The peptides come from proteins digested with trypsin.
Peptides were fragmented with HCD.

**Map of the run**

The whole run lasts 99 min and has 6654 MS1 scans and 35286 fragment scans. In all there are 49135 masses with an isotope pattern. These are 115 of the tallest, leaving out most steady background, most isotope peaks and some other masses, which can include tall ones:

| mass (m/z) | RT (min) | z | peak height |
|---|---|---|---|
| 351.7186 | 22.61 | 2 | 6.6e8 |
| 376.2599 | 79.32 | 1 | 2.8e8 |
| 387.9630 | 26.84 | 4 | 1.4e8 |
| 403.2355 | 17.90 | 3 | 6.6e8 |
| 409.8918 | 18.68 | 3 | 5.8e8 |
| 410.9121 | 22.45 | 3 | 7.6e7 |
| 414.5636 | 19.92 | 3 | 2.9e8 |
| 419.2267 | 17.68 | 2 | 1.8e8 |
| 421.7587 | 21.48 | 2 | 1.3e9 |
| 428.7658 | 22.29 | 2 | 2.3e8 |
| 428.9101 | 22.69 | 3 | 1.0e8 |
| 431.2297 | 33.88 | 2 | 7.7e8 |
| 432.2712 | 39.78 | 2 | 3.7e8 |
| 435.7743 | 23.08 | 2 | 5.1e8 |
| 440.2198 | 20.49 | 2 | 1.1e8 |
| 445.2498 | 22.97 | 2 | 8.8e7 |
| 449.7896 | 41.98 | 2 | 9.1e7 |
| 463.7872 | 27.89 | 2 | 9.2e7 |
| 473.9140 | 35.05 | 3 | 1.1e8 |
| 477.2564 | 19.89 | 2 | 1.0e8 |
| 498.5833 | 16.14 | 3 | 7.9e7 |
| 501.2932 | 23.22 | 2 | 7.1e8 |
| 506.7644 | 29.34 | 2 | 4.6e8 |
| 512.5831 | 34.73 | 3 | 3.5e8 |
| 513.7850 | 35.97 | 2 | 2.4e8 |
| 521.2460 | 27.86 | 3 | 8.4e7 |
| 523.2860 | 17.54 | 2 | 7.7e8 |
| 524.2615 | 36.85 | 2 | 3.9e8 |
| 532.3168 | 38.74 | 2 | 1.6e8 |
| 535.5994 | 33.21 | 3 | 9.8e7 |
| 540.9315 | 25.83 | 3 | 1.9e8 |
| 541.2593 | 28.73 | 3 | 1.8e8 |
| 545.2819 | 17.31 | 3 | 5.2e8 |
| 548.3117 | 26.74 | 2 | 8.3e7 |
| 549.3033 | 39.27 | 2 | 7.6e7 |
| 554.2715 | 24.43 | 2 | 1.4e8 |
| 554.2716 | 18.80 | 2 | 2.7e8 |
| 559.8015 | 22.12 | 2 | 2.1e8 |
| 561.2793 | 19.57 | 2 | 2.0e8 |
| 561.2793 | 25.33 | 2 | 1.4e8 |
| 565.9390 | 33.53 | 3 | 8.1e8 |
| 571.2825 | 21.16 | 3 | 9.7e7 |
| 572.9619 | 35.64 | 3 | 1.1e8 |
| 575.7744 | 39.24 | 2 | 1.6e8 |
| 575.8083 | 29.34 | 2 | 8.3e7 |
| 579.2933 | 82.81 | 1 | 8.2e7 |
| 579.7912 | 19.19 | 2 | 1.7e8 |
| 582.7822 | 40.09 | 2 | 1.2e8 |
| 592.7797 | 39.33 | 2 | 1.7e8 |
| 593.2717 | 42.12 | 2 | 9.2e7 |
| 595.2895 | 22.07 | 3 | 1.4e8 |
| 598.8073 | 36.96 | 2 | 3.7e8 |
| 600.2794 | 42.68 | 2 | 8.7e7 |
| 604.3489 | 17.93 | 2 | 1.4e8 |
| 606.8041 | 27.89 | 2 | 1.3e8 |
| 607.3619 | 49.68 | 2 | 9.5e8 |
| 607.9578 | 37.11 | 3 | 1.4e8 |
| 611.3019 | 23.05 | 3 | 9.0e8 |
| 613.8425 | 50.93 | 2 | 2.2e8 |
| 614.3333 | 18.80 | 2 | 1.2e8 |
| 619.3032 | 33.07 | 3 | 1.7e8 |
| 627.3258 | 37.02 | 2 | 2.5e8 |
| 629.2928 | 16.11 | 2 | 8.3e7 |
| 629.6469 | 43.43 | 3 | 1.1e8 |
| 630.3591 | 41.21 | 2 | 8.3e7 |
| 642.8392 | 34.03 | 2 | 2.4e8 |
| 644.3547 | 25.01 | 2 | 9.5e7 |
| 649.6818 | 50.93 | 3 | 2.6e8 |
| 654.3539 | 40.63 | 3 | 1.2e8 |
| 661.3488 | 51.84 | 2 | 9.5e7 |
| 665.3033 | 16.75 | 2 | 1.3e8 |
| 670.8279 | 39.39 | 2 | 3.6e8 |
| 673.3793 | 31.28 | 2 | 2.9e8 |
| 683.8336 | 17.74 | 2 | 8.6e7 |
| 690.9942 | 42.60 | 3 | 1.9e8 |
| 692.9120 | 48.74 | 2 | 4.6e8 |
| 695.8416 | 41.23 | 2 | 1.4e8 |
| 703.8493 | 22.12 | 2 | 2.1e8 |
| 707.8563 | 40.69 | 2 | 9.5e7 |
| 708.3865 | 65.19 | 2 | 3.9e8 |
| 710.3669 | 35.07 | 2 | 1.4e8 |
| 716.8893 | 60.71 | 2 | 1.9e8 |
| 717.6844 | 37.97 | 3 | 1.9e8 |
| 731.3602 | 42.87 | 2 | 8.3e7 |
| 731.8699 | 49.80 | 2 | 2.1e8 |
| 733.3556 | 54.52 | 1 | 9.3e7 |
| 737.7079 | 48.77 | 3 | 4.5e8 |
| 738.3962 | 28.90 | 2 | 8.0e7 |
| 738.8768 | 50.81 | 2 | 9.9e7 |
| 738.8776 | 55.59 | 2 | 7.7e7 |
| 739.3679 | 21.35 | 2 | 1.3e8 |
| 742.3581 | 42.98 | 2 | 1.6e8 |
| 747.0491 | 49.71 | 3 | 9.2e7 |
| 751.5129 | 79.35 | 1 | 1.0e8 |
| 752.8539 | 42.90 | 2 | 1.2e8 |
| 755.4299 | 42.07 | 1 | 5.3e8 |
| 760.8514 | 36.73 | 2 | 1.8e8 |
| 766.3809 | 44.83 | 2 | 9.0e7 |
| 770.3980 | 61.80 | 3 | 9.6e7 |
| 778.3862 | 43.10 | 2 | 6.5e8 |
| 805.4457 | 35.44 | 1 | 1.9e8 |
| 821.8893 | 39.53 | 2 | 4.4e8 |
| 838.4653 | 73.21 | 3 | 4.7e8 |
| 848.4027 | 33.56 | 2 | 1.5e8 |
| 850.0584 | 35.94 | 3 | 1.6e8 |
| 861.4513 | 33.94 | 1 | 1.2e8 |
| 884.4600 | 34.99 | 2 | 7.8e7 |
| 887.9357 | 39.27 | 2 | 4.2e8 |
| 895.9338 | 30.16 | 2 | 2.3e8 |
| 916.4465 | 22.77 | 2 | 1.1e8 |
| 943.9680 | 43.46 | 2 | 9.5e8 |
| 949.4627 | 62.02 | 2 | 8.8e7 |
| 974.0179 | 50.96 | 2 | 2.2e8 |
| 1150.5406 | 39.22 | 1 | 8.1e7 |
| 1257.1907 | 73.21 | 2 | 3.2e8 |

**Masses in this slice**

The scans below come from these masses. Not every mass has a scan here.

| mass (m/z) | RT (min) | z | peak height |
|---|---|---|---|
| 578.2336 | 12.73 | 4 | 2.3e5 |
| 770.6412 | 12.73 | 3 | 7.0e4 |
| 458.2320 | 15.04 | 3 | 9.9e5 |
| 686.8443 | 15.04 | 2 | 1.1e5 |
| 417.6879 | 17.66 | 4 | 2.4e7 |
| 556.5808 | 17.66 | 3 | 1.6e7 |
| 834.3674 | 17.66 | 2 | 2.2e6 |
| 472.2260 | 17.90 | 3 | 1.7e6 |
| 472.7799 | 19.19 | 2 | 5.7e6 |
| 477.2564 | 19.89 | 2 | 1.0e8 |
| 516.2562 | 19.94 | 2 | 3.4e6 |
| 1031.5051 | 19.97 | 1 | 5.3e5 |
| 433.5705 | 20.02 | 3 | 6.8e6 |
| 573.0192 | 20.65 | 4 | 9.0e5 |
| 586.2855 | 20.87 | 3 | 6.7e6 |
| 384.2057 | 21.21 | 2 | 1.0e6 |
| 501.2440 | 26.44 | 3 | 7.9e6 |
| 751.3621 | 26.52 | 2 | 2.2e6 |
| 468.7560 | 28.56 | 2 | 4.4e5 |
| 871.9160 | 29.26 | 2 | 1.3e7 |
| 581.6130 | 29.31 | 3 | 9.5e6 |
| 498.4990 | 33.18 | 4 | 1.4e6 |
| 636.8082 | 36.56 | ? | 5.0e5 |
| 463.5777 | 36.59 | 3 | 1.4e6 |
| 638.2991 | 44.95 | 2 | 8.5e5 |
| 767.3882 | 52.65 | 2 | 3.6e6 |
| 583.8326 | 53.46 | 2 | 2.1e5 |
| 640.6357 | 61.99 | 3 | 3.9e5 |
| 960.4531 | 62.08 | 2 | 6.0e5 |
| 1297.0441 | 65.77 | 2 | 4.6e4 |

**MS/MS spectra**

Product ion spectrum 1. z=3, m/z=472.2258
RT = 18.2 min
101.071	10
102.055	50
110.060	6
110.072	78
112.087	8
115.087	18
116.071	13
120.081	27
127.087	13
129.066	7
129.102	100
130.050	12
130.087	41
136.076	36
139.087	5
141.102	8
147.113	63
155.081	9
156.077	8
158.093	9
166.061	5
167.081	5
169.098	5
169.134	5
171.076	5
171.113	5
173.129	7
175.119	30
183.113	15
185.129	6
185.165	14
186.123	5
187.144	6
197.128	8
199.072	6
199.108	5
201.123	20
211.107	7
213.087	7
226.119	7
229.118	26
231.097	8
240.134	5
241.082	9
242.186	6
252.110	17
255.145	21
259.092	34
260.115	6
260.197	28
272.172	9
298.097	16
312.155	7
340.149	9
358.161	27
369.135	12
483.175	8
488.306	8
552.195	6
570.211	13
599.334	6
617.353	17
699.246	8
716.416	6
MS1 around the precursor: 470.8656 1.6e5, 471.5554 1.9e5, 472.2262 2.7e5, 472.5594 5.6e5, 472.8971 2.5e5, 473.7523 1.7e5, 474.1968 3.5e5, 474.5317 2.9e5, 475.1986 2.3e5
Interpreted peaks: 129.10 -> y1-H2O; 110.07 -> Imm-H; 147.11 -> y1; 102.06 -> Imm-E; 130.09 -> y1-NH3; 260.20 -> y2; 358.16 -> int(EVE); 617.35 -> y5; 570.21 -> b5; 369.14 -> b3; 340.15 -> int(EVE-H2O); 483.18 -> b4; 699.25 -> b6; 488.31 -> y4; 716.42 -> y6; 552.20 -> b5-H2O; 242.19 -> y2-H2O; 599.33 -> y5-H2O
Top hit: AC[Carbamidomethyl]HNSEVEEVIK
Reliability: 0.99

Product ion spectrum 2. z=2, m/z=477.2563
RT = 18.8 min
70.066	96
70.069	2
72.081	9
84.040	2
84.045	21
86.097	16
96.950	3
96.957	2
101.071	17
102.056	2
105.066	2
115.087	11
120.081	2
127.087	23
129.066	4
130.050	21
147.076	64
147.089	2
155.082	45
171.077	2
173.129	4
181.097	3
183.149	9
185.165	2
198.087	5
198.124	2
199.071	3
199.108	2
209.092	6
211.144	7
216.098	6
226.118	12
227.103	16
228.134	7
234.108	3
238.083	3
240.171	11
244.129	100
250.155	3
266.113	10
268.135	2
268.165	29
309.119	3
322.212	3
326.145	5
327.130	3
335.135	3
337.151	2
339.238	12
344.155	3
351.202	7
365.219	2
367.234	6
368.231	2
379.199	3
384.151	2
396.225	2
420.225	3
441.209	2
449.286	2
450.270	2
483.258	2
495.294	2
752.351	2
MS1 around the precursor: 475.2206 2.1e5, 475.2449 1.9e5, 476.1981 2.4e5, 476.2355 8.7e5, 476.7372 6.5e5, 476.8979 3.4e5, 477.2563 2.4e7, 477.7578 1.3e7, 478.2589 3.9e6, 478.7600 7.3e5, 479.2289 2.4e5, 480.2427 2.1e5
Interpreted peaks: 70.07 -> Imm-P; 147.08 -> y1; 155.08 -> b2; 268.17 -> b3; 127.09 -> a2; 84.05 -> Imm-Q-NH3; 130.05 -> y1-NH3; 101.07 -> Imm-Q; 86.10 -> Imm-L/I; 339.24 -> a4; 226.12 -> int(QP); 240.17 -> a3; 183.15 -> int(PL-CO); 72.08 -> Imm-V; 211.14 -> int(PL); 228.13 -> int(VQ); 367.23 -> b4; 216.10 -> y2-H2O; 129.07 -> y1-H2O; 250.16 -> b3-H2O; 344.16 -> y3-H2O; 234.11 -> y2; 495.29 -> b5; 198.12 -> int(QP-CO); 441.21 -> y4-H2O
Top hit: GPLVQPQSQ
Reliability: 0.65
Next best: GPLVQSQPQ (confidence 0.10)

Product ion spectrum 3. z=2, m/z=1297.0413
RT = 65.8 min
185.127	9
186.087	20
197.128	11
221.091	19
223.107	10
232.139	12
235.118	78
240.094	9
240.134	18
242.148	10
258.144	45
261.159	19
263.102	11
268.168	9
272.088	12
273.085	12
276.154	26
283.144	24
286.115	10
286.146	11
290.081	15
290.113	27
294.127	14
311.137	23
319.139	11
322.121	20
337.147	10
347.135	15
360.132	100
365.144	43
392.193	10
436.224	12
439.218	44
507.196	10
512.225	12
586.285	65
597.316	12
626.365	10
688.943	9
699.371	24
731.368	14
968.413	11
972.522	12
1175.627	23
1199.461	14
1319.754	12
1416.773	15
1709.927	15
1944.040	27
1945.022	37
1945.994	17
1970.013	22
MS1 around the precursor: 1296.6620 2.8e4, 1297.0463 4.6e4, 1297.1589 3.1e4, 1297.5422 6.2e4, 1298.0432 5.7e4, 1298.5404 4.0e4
Interpreted peaks: 586.29 -> y4; 258.14 -> y2-H2O; 439.22 -> y3; 365.14 -> b4; 290.11 -> b3-H2O; 276.15 -> y2; 699.37 -> y5; 347.14 -> b4-H2O; 337.15 -> a4
Top hit: GSYGIDC[Carbamidomethyl]SFDTDNDEAFIFYEK
Reliability: 0.60

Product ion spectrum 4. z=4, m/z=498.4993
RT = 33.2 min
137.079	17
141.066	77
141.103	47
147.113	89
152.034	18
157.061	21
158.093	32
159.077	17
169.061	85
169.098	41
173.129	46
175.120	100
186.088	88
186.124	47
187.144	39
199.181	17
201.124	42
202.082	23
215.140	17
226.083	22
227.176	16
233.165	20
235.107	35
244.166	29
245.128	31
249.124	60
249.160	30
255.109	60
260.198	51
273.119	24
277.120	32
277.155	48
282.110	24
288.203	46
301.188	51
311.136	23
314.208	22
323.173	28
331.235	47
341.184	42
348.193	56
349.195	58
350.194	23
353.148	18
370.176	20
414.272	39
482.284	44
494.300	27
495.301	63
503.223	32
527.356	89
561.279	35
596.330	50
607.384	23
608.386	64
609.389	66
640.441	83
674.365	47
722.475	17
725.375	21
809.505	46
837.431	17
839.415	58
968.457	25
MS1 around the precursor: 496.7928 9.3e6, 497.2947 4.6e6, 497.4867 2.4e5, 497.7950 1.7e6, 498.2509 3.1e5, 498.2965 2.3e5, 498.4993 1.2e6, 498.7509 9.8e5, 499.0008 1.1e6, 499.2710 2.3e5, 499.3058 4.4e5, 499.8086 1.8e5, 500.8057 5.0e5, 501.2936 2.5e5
Interpreted peaks: 175.12 -> y1; 839.42 -> y7; 596.33 -> y5; 288.20 -> y2; 482.28 -> y4; 158.09 -> y1-NH3; 968.46 -> y8; 202.08 -> b2; 725.38 -> y6; 370.18 -> b3-NH3
Top hit: SNK[Carbamidomethyl]FQTLFENENGHIR
Reliability: 0.45
Next best: [Carbamidomethyl]-SNKFQTLFENENGHIR (confidence 0.30)

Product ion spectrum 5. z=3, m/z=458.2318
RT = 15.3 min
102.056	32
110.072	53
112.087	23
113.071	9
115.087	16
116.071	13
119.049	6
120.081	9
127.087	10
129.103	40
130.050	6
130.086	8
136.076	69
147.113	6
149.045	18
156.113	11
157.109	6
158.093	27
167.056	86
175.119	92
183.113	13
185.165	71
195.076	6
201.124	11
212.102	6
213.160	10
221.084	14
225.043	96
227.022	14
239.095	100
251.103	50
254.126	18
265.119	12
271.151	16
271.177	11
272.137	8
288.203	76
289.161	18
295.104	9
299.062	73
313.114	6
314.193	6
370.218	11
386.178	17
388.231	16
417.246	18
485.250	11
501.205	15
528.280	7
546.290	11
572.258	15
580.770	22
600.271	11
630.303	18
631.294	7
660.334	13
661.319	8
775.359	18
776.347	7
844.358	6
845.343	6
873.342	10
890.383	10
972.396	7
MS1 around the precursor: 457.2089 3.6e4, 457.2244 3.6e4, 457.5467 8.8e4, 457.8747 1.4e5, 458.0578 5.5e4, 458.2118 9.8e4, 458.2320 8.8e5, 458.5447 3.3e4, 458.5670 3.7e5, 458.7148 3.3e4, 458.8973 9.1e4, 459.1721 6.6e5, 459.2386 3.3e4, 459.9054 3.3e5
Interpreted peaks: 175.12 -> y1; 288.20 -> y2; 185.17 -> a2; 102.06 -> Imm-E; 158.09 -> y1-NH3; 112.09 -> Imm-R-NH3; 580.77 -> y9²⁺; 417.25 -> y3; 630.30 -> y10²⁺; 775.36 -> y6; 386.18 -> int(NRD); 501.21 -> int(NRDD); 572.26 -> y9-NH3²⁺; 660.33 -> y5; 546.29 -> y4; 485.25 -> int(VNRD); 271.18 -> y2-NH3; 370.22 -> int(VNR); 890.38 -> y7; 213.16 -> b2; 528.28 -> y4-H2O; 157.11 -> y1-H2O
Top hit: LVNRDDNEELR
Reliability: 0.99

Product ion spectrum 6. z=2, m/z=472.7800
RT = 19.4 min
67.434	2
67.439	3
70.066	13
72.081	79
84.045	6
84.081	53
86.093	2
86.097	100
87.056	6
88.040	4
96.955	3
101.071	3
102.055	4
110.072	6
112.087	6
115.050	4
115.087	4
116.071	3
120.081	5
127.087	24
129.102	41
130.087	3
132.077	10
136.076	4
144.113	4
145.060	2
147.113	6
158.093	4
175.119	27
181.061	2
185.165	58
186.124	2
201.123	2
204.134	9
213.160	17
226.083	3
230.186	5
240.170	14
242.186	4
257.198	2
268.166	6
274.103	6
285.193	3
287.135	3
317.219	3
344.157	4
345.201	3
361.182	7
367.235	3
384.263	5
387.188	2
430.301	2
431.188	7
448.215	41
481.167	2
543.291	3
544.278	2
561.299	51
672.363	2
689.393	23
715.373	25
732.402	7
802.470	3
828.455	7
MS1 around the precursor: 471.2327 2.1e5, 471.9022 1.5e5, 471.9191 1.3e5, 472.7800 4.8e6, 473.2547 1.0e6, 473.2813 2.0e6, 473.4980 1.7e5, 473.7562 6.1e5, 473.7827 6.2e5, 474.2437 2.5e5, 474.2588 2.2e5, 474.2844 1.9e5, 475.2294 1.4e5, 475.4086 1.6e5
Interpreted peaks: 86.10 -> Imm-L/I; 72.08 -> Imm-V; 185.17 -> a2; 561.30 -> y5; 448.22 -> y4; 175.12 -> y1; 715.37 -> y6-NH3; 213.16 -> b2; 240.17 -> b4-H2O²⁺; 361.18 -> y3; 732.40 -> y6; 828.46 -> y7-NH3; 431.19 -> y4-NH3; 112.09 -> Imm-R-NH3; 274.10 -> int(SGE); 84.05 -> Imm-E-H2O; 384.26 -> b3; 158.09 -> y1-NH3; 102.06 -> Imm-E; 344.16 -> y3-NH3; 367.24 -> b3-NH3; 287.14 -> y2-NH3; 543.29 -> y5-H2O; 285.19 -> int(LK[Carbamyl]); 201.12 -> int(IS); 544.28 -> y5-NH3; 145.06 -> int(SG); 257.20 -> int(LK[Carbamyl]-CO); 387.19 -> int(ISGE)
Top hit: VLK[Carbamyl]ISGER
Reliability: 0.70
Next best: [Carbamyl]-VLKISGER (confidence 0.20)

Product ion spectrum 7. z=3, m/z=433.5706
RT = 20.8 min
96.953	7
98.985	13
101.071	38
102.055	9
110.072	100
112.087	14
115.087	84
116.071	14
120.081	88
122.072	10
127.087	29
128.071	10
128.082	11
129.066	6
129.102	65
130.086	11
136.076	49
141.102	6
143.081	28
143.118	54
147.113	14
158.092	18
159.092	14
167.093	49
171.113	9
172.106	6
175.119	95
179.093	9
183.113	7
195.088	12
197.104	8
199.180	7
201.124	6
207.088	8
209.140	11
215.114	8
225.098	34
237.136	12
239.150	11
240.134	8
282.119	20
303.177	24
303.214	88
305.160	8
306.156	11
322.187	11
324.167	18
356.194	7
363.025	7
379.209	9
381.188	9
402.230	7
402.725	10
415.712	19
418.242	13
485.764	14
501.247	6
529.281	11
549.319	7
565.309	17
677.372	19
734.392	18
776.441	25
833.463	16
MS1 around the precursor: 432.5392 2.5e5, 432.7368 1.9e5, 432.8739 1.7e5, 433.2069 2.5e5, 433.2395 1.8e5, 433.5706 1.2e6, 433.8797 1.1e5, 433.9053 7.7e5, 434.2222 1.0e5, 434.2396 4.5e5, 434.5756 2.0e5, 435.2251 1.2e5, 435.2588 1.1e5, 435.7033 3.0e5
Interpreted peaks: 110.07 -> Imm-H; 120.08 -> Imm-F; 115.09 -> a2; 101.07 -> Imm-Q; 143.08 -> b2; 324.17 -> int(VSH); 734.39 -> y6; 565.31 -> b6; 833.46 -> y7; 485.76 -> y8²⁺; 112.09 -> Imm-R-NH3; 529.28 -> y9²⁺; 306.16 -> int(VSH-H2O)
Top hit: AAVSHVNQVFRA
Reliability: 0.70

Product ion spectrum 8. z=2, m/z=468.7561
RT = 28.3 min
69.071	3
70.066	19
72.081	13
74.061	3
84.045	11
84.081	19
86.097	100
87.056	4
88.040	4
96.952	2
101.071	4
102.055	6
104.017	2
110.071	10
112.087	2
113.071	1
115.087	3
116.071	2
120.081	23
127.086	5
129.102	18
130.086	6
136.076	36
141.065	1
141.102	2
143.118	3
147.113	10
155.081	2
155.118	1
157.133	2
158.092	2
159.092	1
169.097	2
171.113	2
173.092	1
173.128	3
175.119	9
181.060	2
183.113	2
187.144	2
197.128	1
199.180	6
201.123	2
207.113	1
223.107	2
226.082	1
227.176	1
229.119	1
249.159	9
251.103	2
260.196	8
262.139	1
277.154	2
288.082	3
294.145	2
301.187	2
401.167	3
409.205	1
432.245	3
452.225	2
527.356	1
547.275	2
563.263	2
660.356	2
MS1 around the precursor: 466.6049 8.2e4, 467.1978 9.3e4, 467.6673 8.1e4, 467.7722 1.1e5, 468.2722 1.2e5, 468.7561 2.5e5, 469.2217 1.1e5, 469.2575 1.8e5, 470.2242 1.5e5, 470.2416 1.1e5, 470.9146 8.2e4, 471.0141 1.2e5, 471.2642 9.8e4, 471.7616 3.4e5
Interpreted peaks: 86.10 -> Imm-L/I; 136.08 -> Imm-Y; 84.08 -> Imm-K-NH3; 129.10 -> y1-H2O; 147.11 -> y1; 249.16 -> a2; 260.20 -> y2; 130.09 -> y1-NH3; 88.04 -> Imm-D; 288.08 -> int(DGD); 401.17 -> int(IDGD); 432.25 -> y4; 277.15 -> b2; 201.12 -> int(ID-CO); 547.28 -> y5; 660.36 -> y6; 229.12 -> int(ID)
Top hit: IYIDGDLK
Reliability: 0.98

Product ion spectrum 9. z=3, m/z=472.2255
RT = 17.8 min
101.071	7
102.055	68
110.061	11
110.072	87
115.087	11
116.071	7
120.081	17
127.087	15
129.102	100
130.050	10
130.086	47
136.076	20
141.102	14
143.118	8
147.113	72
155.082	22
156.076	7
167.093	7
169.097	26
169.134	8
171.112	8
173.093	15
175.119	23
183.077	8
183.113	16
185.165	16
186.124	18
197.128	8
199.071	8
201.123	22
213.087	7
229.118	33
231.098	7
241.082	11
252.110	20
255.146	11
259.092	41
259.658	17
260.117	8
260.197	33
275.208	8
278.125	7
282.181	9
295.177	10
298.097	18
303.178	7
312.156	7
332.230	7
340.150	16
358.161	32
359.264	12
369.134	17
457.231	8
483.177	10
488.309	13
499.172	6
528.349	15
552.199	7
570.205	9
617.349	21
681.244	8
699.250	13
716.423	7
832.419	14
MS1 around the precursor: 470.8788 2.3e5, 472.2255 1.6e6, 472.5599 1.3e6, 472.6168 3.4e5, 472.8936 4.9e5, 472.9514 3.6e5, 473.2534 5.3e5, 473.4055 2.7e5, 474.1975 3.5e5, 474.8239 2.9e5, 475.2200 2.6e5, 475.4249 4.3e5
The same precursor as scan 1 and at about the same time. Recurring here: that scan's b4, b5, b6, y1, y2, y4, y5 and y6.
Interpreted peaks: 129.10 -> y1-H2O; 110.07 -> Imm-H; 147.11 -> y1; 102.06 -> Imm-E; 130.09 -> y1-NH3; 260.20 -> y2; 358.16 -> int(EVE); 617.35 -> y5; 369.13 -> b3; 340.15 -> int(EVE-H2O); 699.25 -> b6; 488.31 -> y4; 359.26 -> y3; 483.18 -> b4; 570.21 -> b5; 681.24 -> b6-H2O; 457.23 -> int(VEEV); 716.42 -> y6; 552.20 -> b5-H2O; 499.17 -> int(C[Carbamidomethyl]HNS)
Top hit: AC[Carbamidomethyl]HNSEVEEVIK
Reliability: 0.99

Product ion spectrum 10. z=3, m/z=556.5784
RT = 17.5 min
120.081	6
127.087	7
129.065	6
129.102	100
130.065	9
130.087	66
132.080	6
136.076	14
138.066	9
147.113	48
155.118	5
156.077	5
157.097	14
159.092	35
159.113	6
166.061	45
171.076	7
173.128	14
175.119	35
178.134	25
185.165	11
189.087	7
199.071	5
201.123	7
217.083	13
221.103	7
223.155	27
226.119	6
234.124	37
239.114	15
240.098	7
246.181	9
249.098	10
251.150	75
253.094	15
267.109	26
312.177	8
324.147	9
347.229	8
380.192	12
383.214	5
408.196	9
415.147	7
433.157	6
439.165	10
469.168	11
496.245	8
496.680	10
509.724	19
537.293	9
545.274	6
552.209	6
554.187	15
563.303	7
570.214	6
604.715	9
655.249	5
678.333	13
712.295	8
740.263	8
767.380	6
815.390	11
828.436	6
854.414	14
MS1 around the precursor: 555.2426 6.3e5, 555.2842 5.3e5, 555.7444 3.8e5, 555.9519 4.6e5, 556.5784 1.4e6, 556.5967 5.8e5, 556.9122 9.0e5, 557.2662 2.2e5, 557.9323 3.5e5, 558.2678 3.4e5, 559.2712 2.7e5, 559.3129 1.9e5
Interpreted peaks: 129.10 -> y1-H2O; 251.15 -> b2; 130.09 -> y1-NH3; 147.11 -> y1; 159.09 -> Imm-W; 223.16 -> a2; 678.33 -> y6; 380.19 -> b3; 815.39 -> y7; 469.17 -> int(HDTD); 408.20 -> y7²⁺; 246.18 -> y2; 347.23 -> y3; 563.30 -> y5; 433.16 -> int(DTDT)
Top hit: LHEGDDWHDTDTVK
Reliability: 0.90

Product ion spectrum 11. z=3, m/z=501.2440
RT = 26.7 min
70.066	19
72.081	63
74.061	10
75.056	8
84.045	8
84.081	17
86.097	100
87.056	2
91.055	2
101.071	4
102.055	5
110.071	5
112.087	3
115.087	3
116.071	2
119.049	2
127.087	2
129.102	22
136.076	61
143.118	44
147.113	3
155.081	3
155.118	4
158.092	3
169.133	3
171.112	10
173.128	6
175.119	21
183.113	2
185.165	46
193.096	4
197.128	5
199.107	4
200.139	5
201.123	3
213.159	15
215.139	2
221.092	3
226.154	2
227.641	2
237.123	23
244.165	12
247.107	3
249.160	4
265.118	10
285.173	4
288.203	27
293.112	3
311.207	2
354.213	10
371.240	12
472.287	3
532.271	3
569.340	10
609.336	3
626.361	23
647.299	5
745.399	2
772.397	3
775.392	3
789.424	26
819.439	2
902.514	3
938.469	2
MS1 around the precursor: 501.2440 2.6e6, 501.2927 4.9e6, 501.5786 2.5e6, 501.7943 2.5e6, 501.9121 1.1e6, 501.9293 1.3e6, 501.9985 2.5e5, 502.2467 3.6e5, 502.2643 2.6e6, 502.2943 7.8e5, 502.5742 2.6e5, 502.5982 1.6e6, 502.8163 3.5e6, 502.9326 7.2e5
Interpreted peaks: 86.10 -> Imm-L/I; 136.08 -> Imm-Y; 143.12 -> a2; 288.20 -> y2; 237.12 -> int(TY-CO); 175.12 -> y1; 84.08 -> Imm-K-NH3; 244.17 -> a3; 74.06 -> Imm-T; 171.11 -> b2; 265.12 -> int(TY); 84.05 -> Imm-E-H2O; 647.30 -> y5; 102.06 -> Imm-E; 197.13 -> int(IT-H2O); 247.11 -> int(TY-H2O); 293.11 -> int(YE); 158.09 -> y1-NH3; 775.39 -> y6; 112.09 -> Imm-R-NH3; 532.27 -> y4; 215.14 -> int(IT)
Top hit: GITYEYKDEDLR
Reliability: 0.99
Another precursor seems to contribute: VLYGPTPVR (2+, m/z 501.29): 213.16 -> b2; 371.24 -> y3; 472.29 -> y4; 569.34 -> y5; 626.36 -> y6; 789.42 -> y7; 902.51 -> y8

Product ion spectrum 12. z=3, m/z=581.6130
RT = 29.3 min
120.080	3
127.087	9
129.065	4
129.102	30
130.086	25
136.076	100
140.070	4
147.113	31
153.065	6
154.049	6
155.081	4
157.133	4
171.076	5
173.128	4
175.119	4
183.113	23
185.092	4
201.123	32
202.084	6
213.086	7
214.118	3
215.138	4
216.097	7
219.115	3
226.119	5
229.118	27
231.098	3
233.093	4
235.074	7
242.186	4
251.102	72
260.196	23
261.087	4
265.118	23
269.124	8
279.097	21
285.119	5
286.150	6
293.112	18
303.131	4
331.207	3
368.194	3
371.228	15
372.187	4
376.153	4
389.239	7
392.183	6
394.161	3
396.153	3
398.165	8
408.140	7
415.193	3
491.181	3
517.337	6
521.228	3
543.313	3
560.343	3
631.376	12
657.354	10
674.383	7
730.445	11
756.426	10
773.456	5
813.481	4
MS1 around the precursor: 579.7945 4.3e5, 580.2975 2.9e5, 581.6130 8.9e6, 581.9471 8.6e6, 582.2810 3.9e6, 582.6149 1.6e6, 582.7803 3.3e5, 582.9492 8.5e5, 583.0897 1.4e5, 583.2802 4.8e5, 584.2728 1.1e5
Interpreted peaks: 136.08 -> Imm-Y; 251.10 -> int(DY-CO); 201.12 -> a2; 147.11 -> y1; 129.10 -> y1-H2O; 229.12 -> b2; 130.09 -> y1-NH3; 265.12 -> int(YE-CO); 260.20 -> y2; 279.10 -> int(DY); 293.11 -> int(YE); 371.23 -> y3-H2O; 657.35 -> y5-NH3; 756.43 -> y6-NH3; 389.24 -> y3; 216.10 -> int(TN); 235.07 -> int(SM[Oxidation]); 213.09 -> int(ET-H2O); 674.38 -> y5; 408.14 -> int(DYE); 286.15 -> int(NK[Carbamyl]); 202.08 -> int(NS); 392.18 -> b3; 773.46 -> y6; 285.12 -> int(TNS-H2O); 376.15 -> int(YET-H2O); 303.13 -> int(TNS); 242.19 -> y2-H2O; 521.23 -> b4; 415.19 -> int(NK[Carbamyl]E); 560.34 -> y4; 231.10 -> int(ET); 214.12 -> int(VN); 543.31 -> y4-NH3; 394.16 -> int(YET)
Top hit: IDYETNSM[Oxidation]VNK[Carbamyl]EIK
Reliability: 0.90

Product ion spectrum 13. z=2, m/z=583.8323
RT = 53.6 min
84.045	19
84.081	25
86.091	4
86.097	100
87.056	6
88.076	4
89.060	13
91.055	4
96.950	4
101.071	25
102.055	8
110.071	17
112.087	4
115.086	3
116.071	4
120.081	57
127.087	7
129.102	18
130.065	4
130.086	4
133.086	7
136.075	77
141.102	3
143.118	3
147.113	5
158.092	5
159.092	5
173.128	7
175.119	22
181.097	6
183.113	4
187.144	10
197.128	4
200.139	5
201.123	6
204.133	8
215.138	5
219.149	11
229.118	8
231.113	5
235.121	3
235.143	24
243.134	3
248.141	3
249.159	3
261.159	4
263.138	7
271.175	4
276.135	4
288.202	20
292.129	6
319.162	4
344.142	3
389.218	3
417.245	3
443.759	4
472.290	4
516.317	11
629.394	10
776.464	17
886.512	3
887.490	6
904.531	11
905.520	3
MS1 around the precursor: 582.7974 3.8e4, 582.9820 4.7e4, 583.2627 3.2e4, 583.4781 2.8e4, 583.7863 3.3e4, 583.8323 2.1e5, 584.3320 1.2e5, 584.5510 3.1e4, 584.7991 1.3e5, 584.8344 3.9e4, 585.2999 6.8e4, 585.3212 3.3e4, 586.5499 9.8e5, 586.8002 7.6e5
Interpreted peaks: 86.10 -> Imm-L/I; 136.08 -> Imm-Y; 120.08 -> Imm-F; 101.07 -> Imm-Q; 235.14 -> a2; 175.12 -> y1; 288.20 -> y2; 84.05 -> Imm-E-H2O; 776.46 -> y6; 904.53 -> y7; 516.32 -> y4; 629.39 -> y5; 229.12 -> int(VE); 102.06 -> Imm-E; 263.14 -> b2; 201.12 -> int(VE-CO); 292.13 -> int(YQ); 887.49 -> y7-NH3; 158.09 -> y1-NH3; 215.14 -> int(EI-CO); 271.18 -> y2-NH3; 112.09 -> Imm-R-NH3; 261.16 -> int(FI); 276.14 -> int(QF); 443.76 -> y7-H2O²⁺; 243.13 -> int(EI); 417.25 -> y3; 248.14 -> int(QF-CO); 389.22 -> int(QFI); 886.51 -> y7-H2O
Top hit: VYQFIVEIR
Reliability: 0.99

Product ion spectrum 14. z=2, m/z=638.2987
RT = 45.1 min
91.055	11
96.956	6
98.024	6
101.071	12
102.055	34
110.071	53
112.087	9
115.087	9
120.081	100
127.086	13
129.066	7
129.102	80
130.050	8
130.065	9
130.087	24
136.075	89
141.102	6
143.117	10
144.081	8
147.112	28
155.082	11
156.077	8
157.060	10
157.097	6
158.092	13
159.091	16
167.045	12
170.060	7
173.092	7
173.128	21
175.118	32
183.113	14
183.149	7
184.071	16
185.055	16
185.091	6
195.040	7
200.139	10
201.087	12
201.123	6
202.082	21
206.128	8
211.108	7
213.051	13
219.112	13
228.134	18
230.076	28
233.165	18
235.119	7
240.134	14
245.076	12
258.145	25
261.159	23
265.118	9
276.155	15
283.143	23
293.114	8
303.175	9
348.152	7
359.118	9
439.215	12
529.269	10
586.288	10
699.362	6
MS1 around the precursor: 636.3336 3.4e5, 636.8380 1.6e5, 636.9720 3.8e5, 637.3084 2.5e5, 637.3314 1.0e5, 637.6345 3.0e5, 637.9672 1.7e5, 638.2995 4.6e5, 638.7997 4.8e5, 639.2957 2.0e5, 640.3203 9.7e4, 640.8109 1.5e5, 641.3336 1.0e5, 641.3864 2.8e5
Interpreted peaks: 120.08 -> Imm-F; 136.08 -> Imm-Y; 129.10 -> y1-H2O; 102.06 -> Imm-E; 147.11 -> y1; 230.08 -> b2; 258.15 -> y2-H2O; 130.09 -> y1-NH3; 202.08 -> a2; 276.16 -> y2; 213.05 -> b2-NH3; 439.22 -> y3; 586.29 -> y4; 359.12 -> b3; 348.15 -> int(EAF); 699.36 -> y5
Top hit: NDEAFIFYEK
Reliability: 0.99

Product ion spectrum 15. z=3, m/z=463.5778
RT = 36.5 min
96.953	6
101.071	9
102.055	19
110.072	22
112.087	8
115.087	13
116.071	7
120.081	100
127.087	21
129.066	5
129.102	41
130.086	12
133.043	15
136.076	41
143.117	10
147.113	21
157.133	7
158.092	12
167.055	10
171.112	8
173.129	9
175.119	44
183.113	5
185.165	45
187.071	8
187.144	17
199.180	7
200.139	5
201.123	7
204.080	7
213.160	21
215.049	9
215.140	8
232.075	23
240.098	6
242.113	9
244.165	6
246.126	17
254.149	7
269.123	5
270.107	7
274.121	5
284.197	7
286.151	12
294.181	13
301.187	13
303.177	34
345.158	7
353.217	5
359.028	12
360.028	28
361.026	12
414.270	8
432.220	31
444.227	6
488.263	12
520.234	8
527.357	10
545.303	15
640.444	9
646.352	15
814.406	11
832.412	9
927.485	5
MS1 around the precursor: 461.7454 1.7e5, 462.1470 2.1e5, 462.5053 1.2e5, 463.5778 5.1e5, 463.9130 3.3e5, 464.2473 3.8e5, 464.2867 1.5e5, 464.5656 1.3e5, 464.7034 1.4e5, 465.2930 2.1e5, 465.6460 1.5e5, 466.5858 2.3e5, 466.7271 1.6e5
Interpreted peaks: 185.17 -> a2; 175.12 -> y1; 303.18 -> y2; 432.22 -> y3; 213.16 -> b2; 102.06 -> Imm-E; 133.04 -> Imm-C(cam); 545.30 -> y4; 646.35 -> y5; 158.09 -> y1-NH3; 286.15 -> y2-NH3; 814.41 -> y7-H2O; 101.07 -> Imm-Q; 832.41 -> y7; 112.09 -> Imm-R-NH3; 345.16 -> int(IAC[Carbamidomethyl]); 284.20 -> b3; 444.23 -> b4; 927.49 -> y8-H2O
Top hit: VIAC[Carbamidomethyl]IGETLEQR
Reliability: 0.99

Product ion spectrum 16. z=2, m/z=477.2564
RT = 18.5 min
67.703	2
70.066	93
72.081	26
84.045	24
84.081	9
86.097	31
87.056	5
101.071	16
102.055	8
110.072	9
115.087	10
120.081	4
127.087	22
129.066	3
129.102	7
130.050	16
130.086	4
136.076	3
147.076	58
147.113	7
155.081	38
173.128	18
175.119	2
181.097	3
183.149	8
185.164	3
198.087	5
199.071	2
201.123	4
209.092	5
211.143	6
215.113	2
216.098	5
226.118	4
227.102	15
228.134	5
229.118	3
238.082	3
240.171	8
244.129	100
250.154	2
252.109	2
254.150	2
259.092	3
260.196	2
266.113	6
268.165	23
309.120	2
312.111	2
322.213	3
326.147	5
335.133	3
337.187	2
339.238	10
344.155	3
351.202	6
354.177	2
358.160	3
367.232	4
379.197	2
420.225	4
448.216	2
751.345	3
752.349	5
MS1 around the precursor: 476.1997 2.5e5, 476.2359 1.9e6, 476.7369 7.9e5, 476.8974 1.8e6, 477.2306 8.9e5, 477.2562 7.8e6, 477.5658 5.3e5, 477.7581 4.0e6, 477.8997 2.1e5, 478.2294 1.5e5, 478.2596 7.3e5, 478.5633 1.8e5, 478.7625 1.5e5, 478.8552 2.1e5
Interpreted peaks: 244.13 -> y2; 70.07 -> Imm-P; 147.08 -> y1; 155.08 -> b2; 86.10 -> Imm-L/I; 72.08 -> Imm-V; 84.05 -> Imm-Q-NH3; 268.17 -> b3; 127.09 -> a2; 101.07 -> Imm-Q; 130.05 -> y1-NH3; 227.10 -> y2-NH3; 339.24 -> a4; 240.17 -> a3; 183.15 -> int(PL-CO); 211.14 -> int(PL); 216.10 -> int(QS); 228.13 -> int(VQ); 326.15 -> int(QSQ-H2O); 198.09 -> int(QS-H2O); 367.23 -> b4; 226.12 -> y2-H2O; 129.07 -> y1-H2O; 344.16 -> int(QSQ); 250.15 -> b3-H2O; 354.18 -> y3-H2O
Top hit: GPLVQSQPQ
Reliability: 0.95

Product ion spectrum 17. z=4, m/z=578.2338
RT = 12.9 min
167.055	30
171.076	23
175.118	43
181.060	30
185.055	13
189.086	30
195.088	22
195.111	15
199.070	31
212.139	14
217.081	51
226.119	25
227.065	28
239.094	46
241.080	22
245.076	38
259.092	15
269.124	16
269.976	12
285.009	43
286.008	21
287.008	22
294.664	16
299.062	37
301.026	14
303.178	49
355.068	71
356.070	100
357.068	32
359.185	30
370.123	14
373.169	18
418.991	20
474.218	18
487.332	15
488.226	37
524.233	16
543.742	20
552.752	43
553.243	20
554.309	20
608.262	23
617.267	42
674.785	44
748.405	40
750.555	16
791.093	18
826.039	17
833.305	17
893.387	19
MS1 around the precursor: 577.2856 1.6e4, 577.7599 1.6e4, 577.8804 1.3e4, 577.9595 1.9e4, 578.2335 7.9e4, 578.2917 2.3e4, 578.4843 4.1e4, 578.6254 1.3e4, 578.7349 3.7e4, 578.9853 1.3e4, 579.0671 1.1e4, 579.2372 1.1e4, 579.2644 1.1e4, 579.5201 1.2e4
Interpreted peaks: 217.08 -> b2; 303.18 -> y2; 674.79 -> y10²⁺; 175.12 -> y1; 552.75 -> y8²⁺; 617.27 -> y9²⁺; 488.23 -> y7²⁺; 199.07 -> b2-H2O; 359.19 -> y5²⁺; 189.09 -> a2; 608.26 -> y9-H2O²⁺; 543.74 -> y8-H2O²⁺; 373.17 -> int(KED); 474.22 -> b4; 833.31 -> b7; 294.66 -> y4²⁺
Top hit: SEKEDEDEDEEEEEREQR
Reliability: 0.99

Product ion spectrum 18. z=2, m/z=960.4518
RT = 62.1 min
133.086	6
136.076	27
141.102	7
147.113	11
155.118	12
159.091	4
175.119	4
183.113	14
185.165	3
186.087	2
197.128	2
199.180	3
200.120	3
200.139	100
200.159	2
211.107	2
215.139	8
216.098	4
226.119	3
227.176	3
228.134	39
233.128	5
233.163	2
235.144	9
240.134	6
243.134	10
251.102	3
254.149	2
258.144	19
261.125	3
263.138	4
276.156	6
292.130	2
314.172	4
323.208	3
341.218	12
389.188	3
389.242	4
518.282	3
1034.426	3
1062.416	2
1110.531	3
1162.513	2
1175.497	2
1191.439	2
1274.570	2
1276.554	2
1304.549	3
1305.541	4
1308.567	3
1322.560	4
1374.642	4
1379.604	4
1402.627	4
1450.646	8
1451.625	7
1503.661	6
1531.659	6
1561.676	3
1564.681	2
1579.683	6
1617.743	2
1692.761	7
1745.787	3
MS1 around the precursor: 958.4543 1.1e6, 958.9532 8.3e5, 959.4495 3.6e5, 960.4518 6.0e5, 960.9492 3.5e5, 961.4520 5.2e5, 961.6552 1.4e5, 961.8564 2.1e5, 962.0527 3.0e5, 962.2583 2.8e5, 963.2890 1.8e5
Interpreted peaks: 200.14 -> a2; 228.13 -> b2; 136.08 -> Imm-Y; 258.14 -> y2-H2O; 341.22 -> b3; 147.11 -> y1; 243.13 -> int(LE); 215.14 -> int(LE-CO); 1450.65 -> y12; 1692.76 -> y14; 1531.66 -> b13; 276.16 -> y2; 1579.68 -> y13; 314.17 -> int(LEA); 1379.60 -> y11; 1402.63 -> b12; 389.24 -> y3; 216.10 -> int(NT); 227.18 -> int(IL); 1561.68 -> y13-H2O; 518.28 -> y4; 1308.57 -> y10; 323.21 -> b3-H2O; 199.18 -> int(IL-CO); 211.11 -> b2-NH3
Top hit: NILEAAFNTNYEEIEK with a sodium ion in place of a proton (+21.982 Da) (unlocalised)
Reliability: 0.90

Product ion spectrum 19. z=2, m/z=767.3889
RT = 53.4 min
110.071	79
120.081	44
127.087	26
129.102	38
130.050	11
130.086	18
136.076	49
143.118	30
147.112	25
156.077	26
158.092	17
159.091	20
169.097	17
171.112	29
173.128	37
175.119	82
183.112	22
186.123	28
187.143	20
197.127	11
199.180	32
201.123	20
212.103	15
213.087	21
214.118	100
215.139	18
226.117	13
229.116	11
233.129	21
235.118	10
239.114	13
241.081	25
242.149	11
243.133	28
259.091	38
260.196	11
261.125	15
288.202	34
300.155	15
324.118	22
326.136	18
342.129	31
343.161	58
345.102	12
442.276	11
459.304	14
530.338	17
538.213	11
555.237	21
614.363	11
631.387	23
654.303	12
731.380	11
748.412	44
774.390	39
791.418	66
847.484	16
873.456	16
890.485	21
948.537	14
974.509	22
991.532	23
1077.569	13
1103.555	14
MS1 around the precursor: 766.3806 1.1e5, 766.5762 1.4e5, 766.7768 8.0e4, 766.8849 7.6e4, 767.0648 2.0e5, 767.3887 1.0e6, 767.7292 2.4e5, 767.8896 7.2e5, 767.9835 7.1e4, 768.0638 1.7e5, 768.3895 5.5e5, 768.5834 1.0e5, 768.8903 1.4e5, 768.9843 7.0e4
Interpreted peaks: 175.12 -> y1; 288.20 -> y2; 991.53 -> y8; 974.51 -> y8-NH3; 890.49 -> y7; 158.09 -> y1-NH3; 530.34 -> y4; 873.46 -> y7-NH3; 1103.56 -> y9-NH3; 459.30 -> y3; 442.28 -> y3-NH3
Top hit: NGLEETIC[Carbamidomethyl]SAK[Carbamyl]IR
Reliability: 0.90

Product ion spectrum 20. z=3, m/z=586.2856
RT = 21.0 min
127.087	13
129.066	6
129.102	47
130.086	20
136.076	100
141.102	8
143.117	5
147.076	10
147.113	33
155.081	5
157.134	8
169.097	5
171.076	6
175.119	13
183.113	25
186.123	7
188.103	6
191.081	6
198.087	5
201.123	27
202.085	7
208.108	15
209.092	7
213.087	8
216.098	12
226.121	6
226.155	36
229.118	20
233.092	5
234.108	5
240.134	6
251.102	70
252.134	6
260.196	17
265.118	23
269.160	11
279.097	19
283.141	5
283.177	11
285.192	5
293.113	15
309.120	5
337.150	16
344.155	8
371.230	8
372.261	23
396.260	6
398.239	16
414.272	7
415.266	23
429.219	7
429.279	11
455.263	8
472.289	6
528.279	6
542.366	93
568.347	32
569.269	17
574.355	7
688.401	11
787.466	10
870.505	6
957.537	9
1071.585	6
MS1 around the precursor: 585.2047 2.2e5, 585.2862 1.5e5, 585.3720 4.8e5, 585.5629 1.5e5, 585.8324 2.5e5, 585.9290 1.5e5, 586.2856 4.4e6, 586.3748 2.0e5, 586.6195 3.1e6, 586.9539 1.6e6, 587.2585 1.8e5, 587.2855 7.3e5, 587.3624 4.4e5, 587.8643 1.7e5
Interpreted peaks: 136.08 -> Imm-Y; 129.10 -> y1-H2O; 147.11 -> y1; 201.12 -> a2; 229.12 -> b2; 130.09 -> y1-NH3; 260.20 -> y2; 688.40 -> y5; 787.47 -> y6; 957.54 -> y8-CH4SO; 371.23 -> y3-H2O; 574.36 -> y4; 528.28 -> int(VNK[Carbamidomethyl]E); 870.51 -> y7-CH4SO
Top hit: IDYETNSM[Oxidation]VNK[Carbamidomethyl]EIK
Reliability: 0.35

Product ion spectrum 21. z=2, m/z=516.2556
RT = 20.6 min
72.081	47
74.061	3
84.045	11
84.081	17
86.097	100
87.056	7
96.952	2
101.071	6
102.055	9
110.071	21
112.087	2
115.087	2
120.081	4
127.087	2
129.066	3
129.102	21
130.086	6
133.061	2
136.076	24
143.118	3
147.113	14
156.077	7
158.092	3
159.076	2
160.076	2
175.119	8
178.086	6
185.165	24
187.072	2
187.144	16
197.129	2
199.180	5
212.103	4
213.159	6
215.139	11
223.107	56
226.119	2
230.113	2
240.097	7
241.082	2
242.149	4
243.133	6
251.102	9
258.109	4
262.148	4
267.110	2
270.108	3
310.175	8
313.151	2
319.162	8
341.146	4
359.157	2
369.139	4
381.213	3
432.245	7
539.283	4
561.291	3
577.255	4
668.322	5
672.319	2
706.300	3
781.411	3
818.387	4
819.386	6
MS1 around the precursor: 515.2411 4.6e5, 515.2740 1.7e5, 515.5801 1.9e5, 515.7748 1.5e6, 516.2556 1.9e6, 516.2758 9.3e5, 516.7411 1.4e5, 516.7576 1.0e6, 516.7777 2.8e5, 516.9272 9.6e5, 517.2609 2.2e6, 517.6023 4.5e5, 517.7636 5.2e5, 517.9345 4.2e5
Interpreted peaks: 86.10 -> Imm-L/I; 223.11 -> a2; 136.08 -> Imm-Y; 129.10 -> y1-H2O; 84.08 -> Imm-K-NH3; 147.11 -> y1; 215.14 -> int(IE-CO); 84.05 -> Imm-E-H2O; 102.06 -> Imm-E; 251.10 -> b2; 310.18 -> y2; 130.09 -> y1-NH3; 243.13 -> int(IE); 668.32 -> y6; 212.10 -> int(GTA-H2O); 539.28 -> y5; 74.06 -> Imm-T; 381.21 -> y3; 781.41 -> y7; 359.16 -> int(EGTA); 187.07 -> int(EG); 159.08 -> int(GT); 230.11 -> int(GTA)
Top hit: SYIEGTAYK
Reliability: 0.99
Another precursor seems to contribute: VLEQELGDK (2+, m/z 515.77): 213.16 -> b2; 319.16 -> y3; 432.25 -> y4; 561.29 -> y5; 818.39 -> y7

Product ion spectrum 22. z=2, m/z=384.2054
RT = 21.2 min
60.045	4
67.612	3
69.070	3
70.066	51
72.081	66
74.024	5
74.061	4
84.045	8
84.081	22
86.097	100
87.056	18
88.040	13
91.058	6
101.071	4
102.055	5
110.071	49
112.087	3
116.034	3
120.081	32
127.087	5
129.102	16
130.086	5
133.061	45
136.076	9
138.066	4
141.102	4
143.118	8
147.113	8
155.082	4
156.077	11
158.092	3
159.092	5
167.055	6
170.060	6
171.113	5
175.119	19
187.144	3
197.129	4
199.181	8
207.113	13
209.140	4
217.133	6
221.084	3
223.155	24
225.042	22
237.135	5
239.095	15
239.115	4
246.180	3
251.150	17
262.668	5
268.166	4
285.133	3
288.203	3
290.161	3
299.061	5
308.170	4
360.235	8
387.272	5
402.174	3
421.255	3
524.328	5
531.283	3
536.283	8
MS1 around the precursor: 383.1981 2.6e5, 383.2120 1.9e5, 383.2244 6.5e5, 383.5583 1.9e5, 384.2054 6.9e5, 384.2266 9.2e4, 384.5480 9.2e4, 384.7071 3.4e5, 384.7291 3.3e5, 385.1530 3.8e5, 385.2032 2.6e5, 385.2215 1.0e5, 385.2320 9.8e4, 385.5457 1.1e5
Interpreted peaks: 86.10 -> Imm-L/I; 72.08 -> Imm-V; 110.07 -> Imm-H; 133.06 -> y1; 223.16 -> a2; 87.06 -> Imm-N; 251.15 -> b2; 88.04 -> Imm-D; 536.28 -> b5; 143.12 -> int(IG-CO); 171.11 -> int(IG); 308.17 -> b3; 290.16 -> b3-H2O; 421.26 -> b4; 116.03 -> y1-NH3
Top hit: HIGIDVN
Reliability: 0.65

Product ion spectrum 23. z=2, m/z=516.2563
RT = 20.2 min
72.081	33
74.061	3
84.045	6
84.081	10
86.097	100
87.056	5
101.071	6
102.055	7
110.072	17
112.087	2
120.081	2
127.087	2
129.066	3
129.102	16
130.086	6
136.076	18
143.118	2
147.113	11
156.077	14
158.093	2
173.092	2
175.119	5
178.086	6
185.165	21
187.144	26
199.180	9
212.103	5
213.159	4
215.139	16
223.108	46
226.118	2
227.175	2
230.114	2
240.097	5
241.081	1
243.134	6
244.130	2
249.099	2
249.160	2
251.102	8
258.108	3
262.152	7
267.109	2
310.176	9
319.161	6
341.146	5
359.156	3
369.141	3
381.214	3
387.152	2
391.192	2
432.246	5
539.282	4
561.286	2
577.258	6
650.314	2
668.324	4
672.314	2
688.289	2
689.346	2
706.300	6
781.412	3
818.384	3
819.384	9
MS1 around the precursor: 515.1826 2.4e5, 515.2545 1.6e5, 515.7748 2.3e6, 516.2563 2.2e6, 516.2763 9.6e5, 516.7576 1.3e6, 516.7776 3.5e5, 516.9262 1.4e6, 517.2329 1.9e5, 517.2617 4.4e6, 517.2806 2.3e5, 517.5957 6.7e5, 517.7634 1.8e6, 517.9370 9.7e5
Same precursor as scan 21 and at about the same time. Shared peaks include scan 21's b2, y1, y2, y3, y5, y6 and y7.
Interpreted peaks: 86.10 -> Imm-L/I; 223.11 -> a2; 136.08 -> Imm-Y; 215.14 -> int(IE-CO); 129.10 -> y1-H2O; 147.11 -> y1; 84.08 -> Imm-K-NH3; 310.18 -> y2; 251.10 -> b2; 102.06 -> Imm-E; 243.13 -> int(IE); 84.05 -> Imm-E-H2O; 130.09 -> y1-NH3; 212.10 -> int(GTA-H2O); 539.28 -> y5; 668.32 -> y6; 359.16 -> int(EGTA); 781.41 -> y7; 74.06 -> Imm-T; 381.21 -> y3; 650.31 -> y6-H2O; 230.11 -> int(GTA); 173.09 -> int(TA)
Top hit: SYIEGTAYK
Reliability: 0.99
Another precursor seems to contribute: VLEQELGDK (2+, m/z 515.77): 213.16 -> b2; 319.16 -> y3; 432.25 -> y4; 561.29 -> y5; 689.35 -> y6; 818.38 -> y7

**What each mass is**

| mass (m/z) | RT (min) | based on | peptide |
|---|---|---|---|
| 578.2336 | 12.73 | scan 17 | SEKEDEDEDEEEEEREQR |
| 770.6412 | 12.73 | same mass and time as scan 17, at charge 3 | SEKEDEDEDEEEEEREQR |
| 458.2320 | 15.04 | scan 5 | LVNRDDNEELR |
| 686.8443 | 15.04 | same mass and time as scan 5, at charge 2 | LVNRDDNEELR |
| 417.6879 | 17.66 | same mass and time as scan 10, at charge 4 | LHEGDDWHDTDTVK |
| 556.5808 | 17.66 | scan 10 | LHEGDDWHDTDTVK |
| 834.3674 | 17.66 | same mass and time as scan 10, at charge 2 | LHEGDDWHDTDTVK |
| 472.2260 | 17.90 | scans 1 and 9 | AC[Carbamidomethyl]HNSEVEEVIK |
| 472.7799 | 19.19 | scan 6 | VLK[Carbamyl]ISGER (site uncertain) |
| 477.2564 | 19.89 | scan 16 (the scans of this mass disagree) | GPLVQSQPQ |
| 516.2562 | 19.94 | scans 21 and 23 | SYIEGTAYK |
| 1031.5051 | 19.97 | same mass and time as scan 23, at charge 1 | SYIEGTAYK |
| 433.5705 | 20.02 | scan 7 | AAVSHVNQVFRA (uncertain) |
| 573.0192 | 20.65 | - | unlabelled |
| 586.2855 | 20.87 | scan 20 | IDYETNSM[Oxidation]VNK[Carbamidomethyl]EIK (only a guess) |
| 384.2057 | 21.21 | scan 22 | HIGIDVN (uncertain) |
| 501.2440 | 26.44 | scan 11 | GITYEYKDEDLR |
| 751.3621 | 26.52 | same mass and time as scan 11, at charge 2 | GITYEYKDEDLR |
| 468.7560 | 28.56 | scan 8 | IYIDGDLK |
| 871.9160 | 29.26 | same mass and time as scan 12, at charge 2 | IDYETNSM[Oxidation]VNK[Carbamyl]EIK |
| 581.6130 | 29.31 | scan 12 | IDYETNSM[Oxidation]VNK[Carbamyl]EIK |
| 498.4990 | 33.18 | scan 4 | SNK[Carbamidomethyl]FQTLFENENGHIR (only a guess) |
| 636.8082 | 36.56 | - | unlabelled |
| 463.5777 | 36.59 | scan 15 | VIAC[Carbamidomethyl]IGETLEQR |
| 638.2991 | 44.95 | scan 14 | NDEAFIFYEK |
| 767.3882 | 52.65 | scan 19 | NGLEETIC[Carbamidomethyl]SAK[Carbamyl]IR |
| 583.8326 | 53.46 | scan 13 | VYQFIVEIR |
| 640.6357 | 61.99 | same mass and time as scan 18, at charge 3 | NILEAAFNTNYEEIEK with a sodium ion in place of a proton (+21.982 Da) (unlocalised) |
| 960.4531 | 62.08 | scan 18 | NILEAAFNTNYEEIEK and a sodium ion in place of a proton (+21.982 Da), position not fixed by the fragments |
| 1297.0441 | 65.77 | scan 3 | GSYGIDC[Carbamidomethyl]SFDTDNDEAFIFYEK (uncertain) |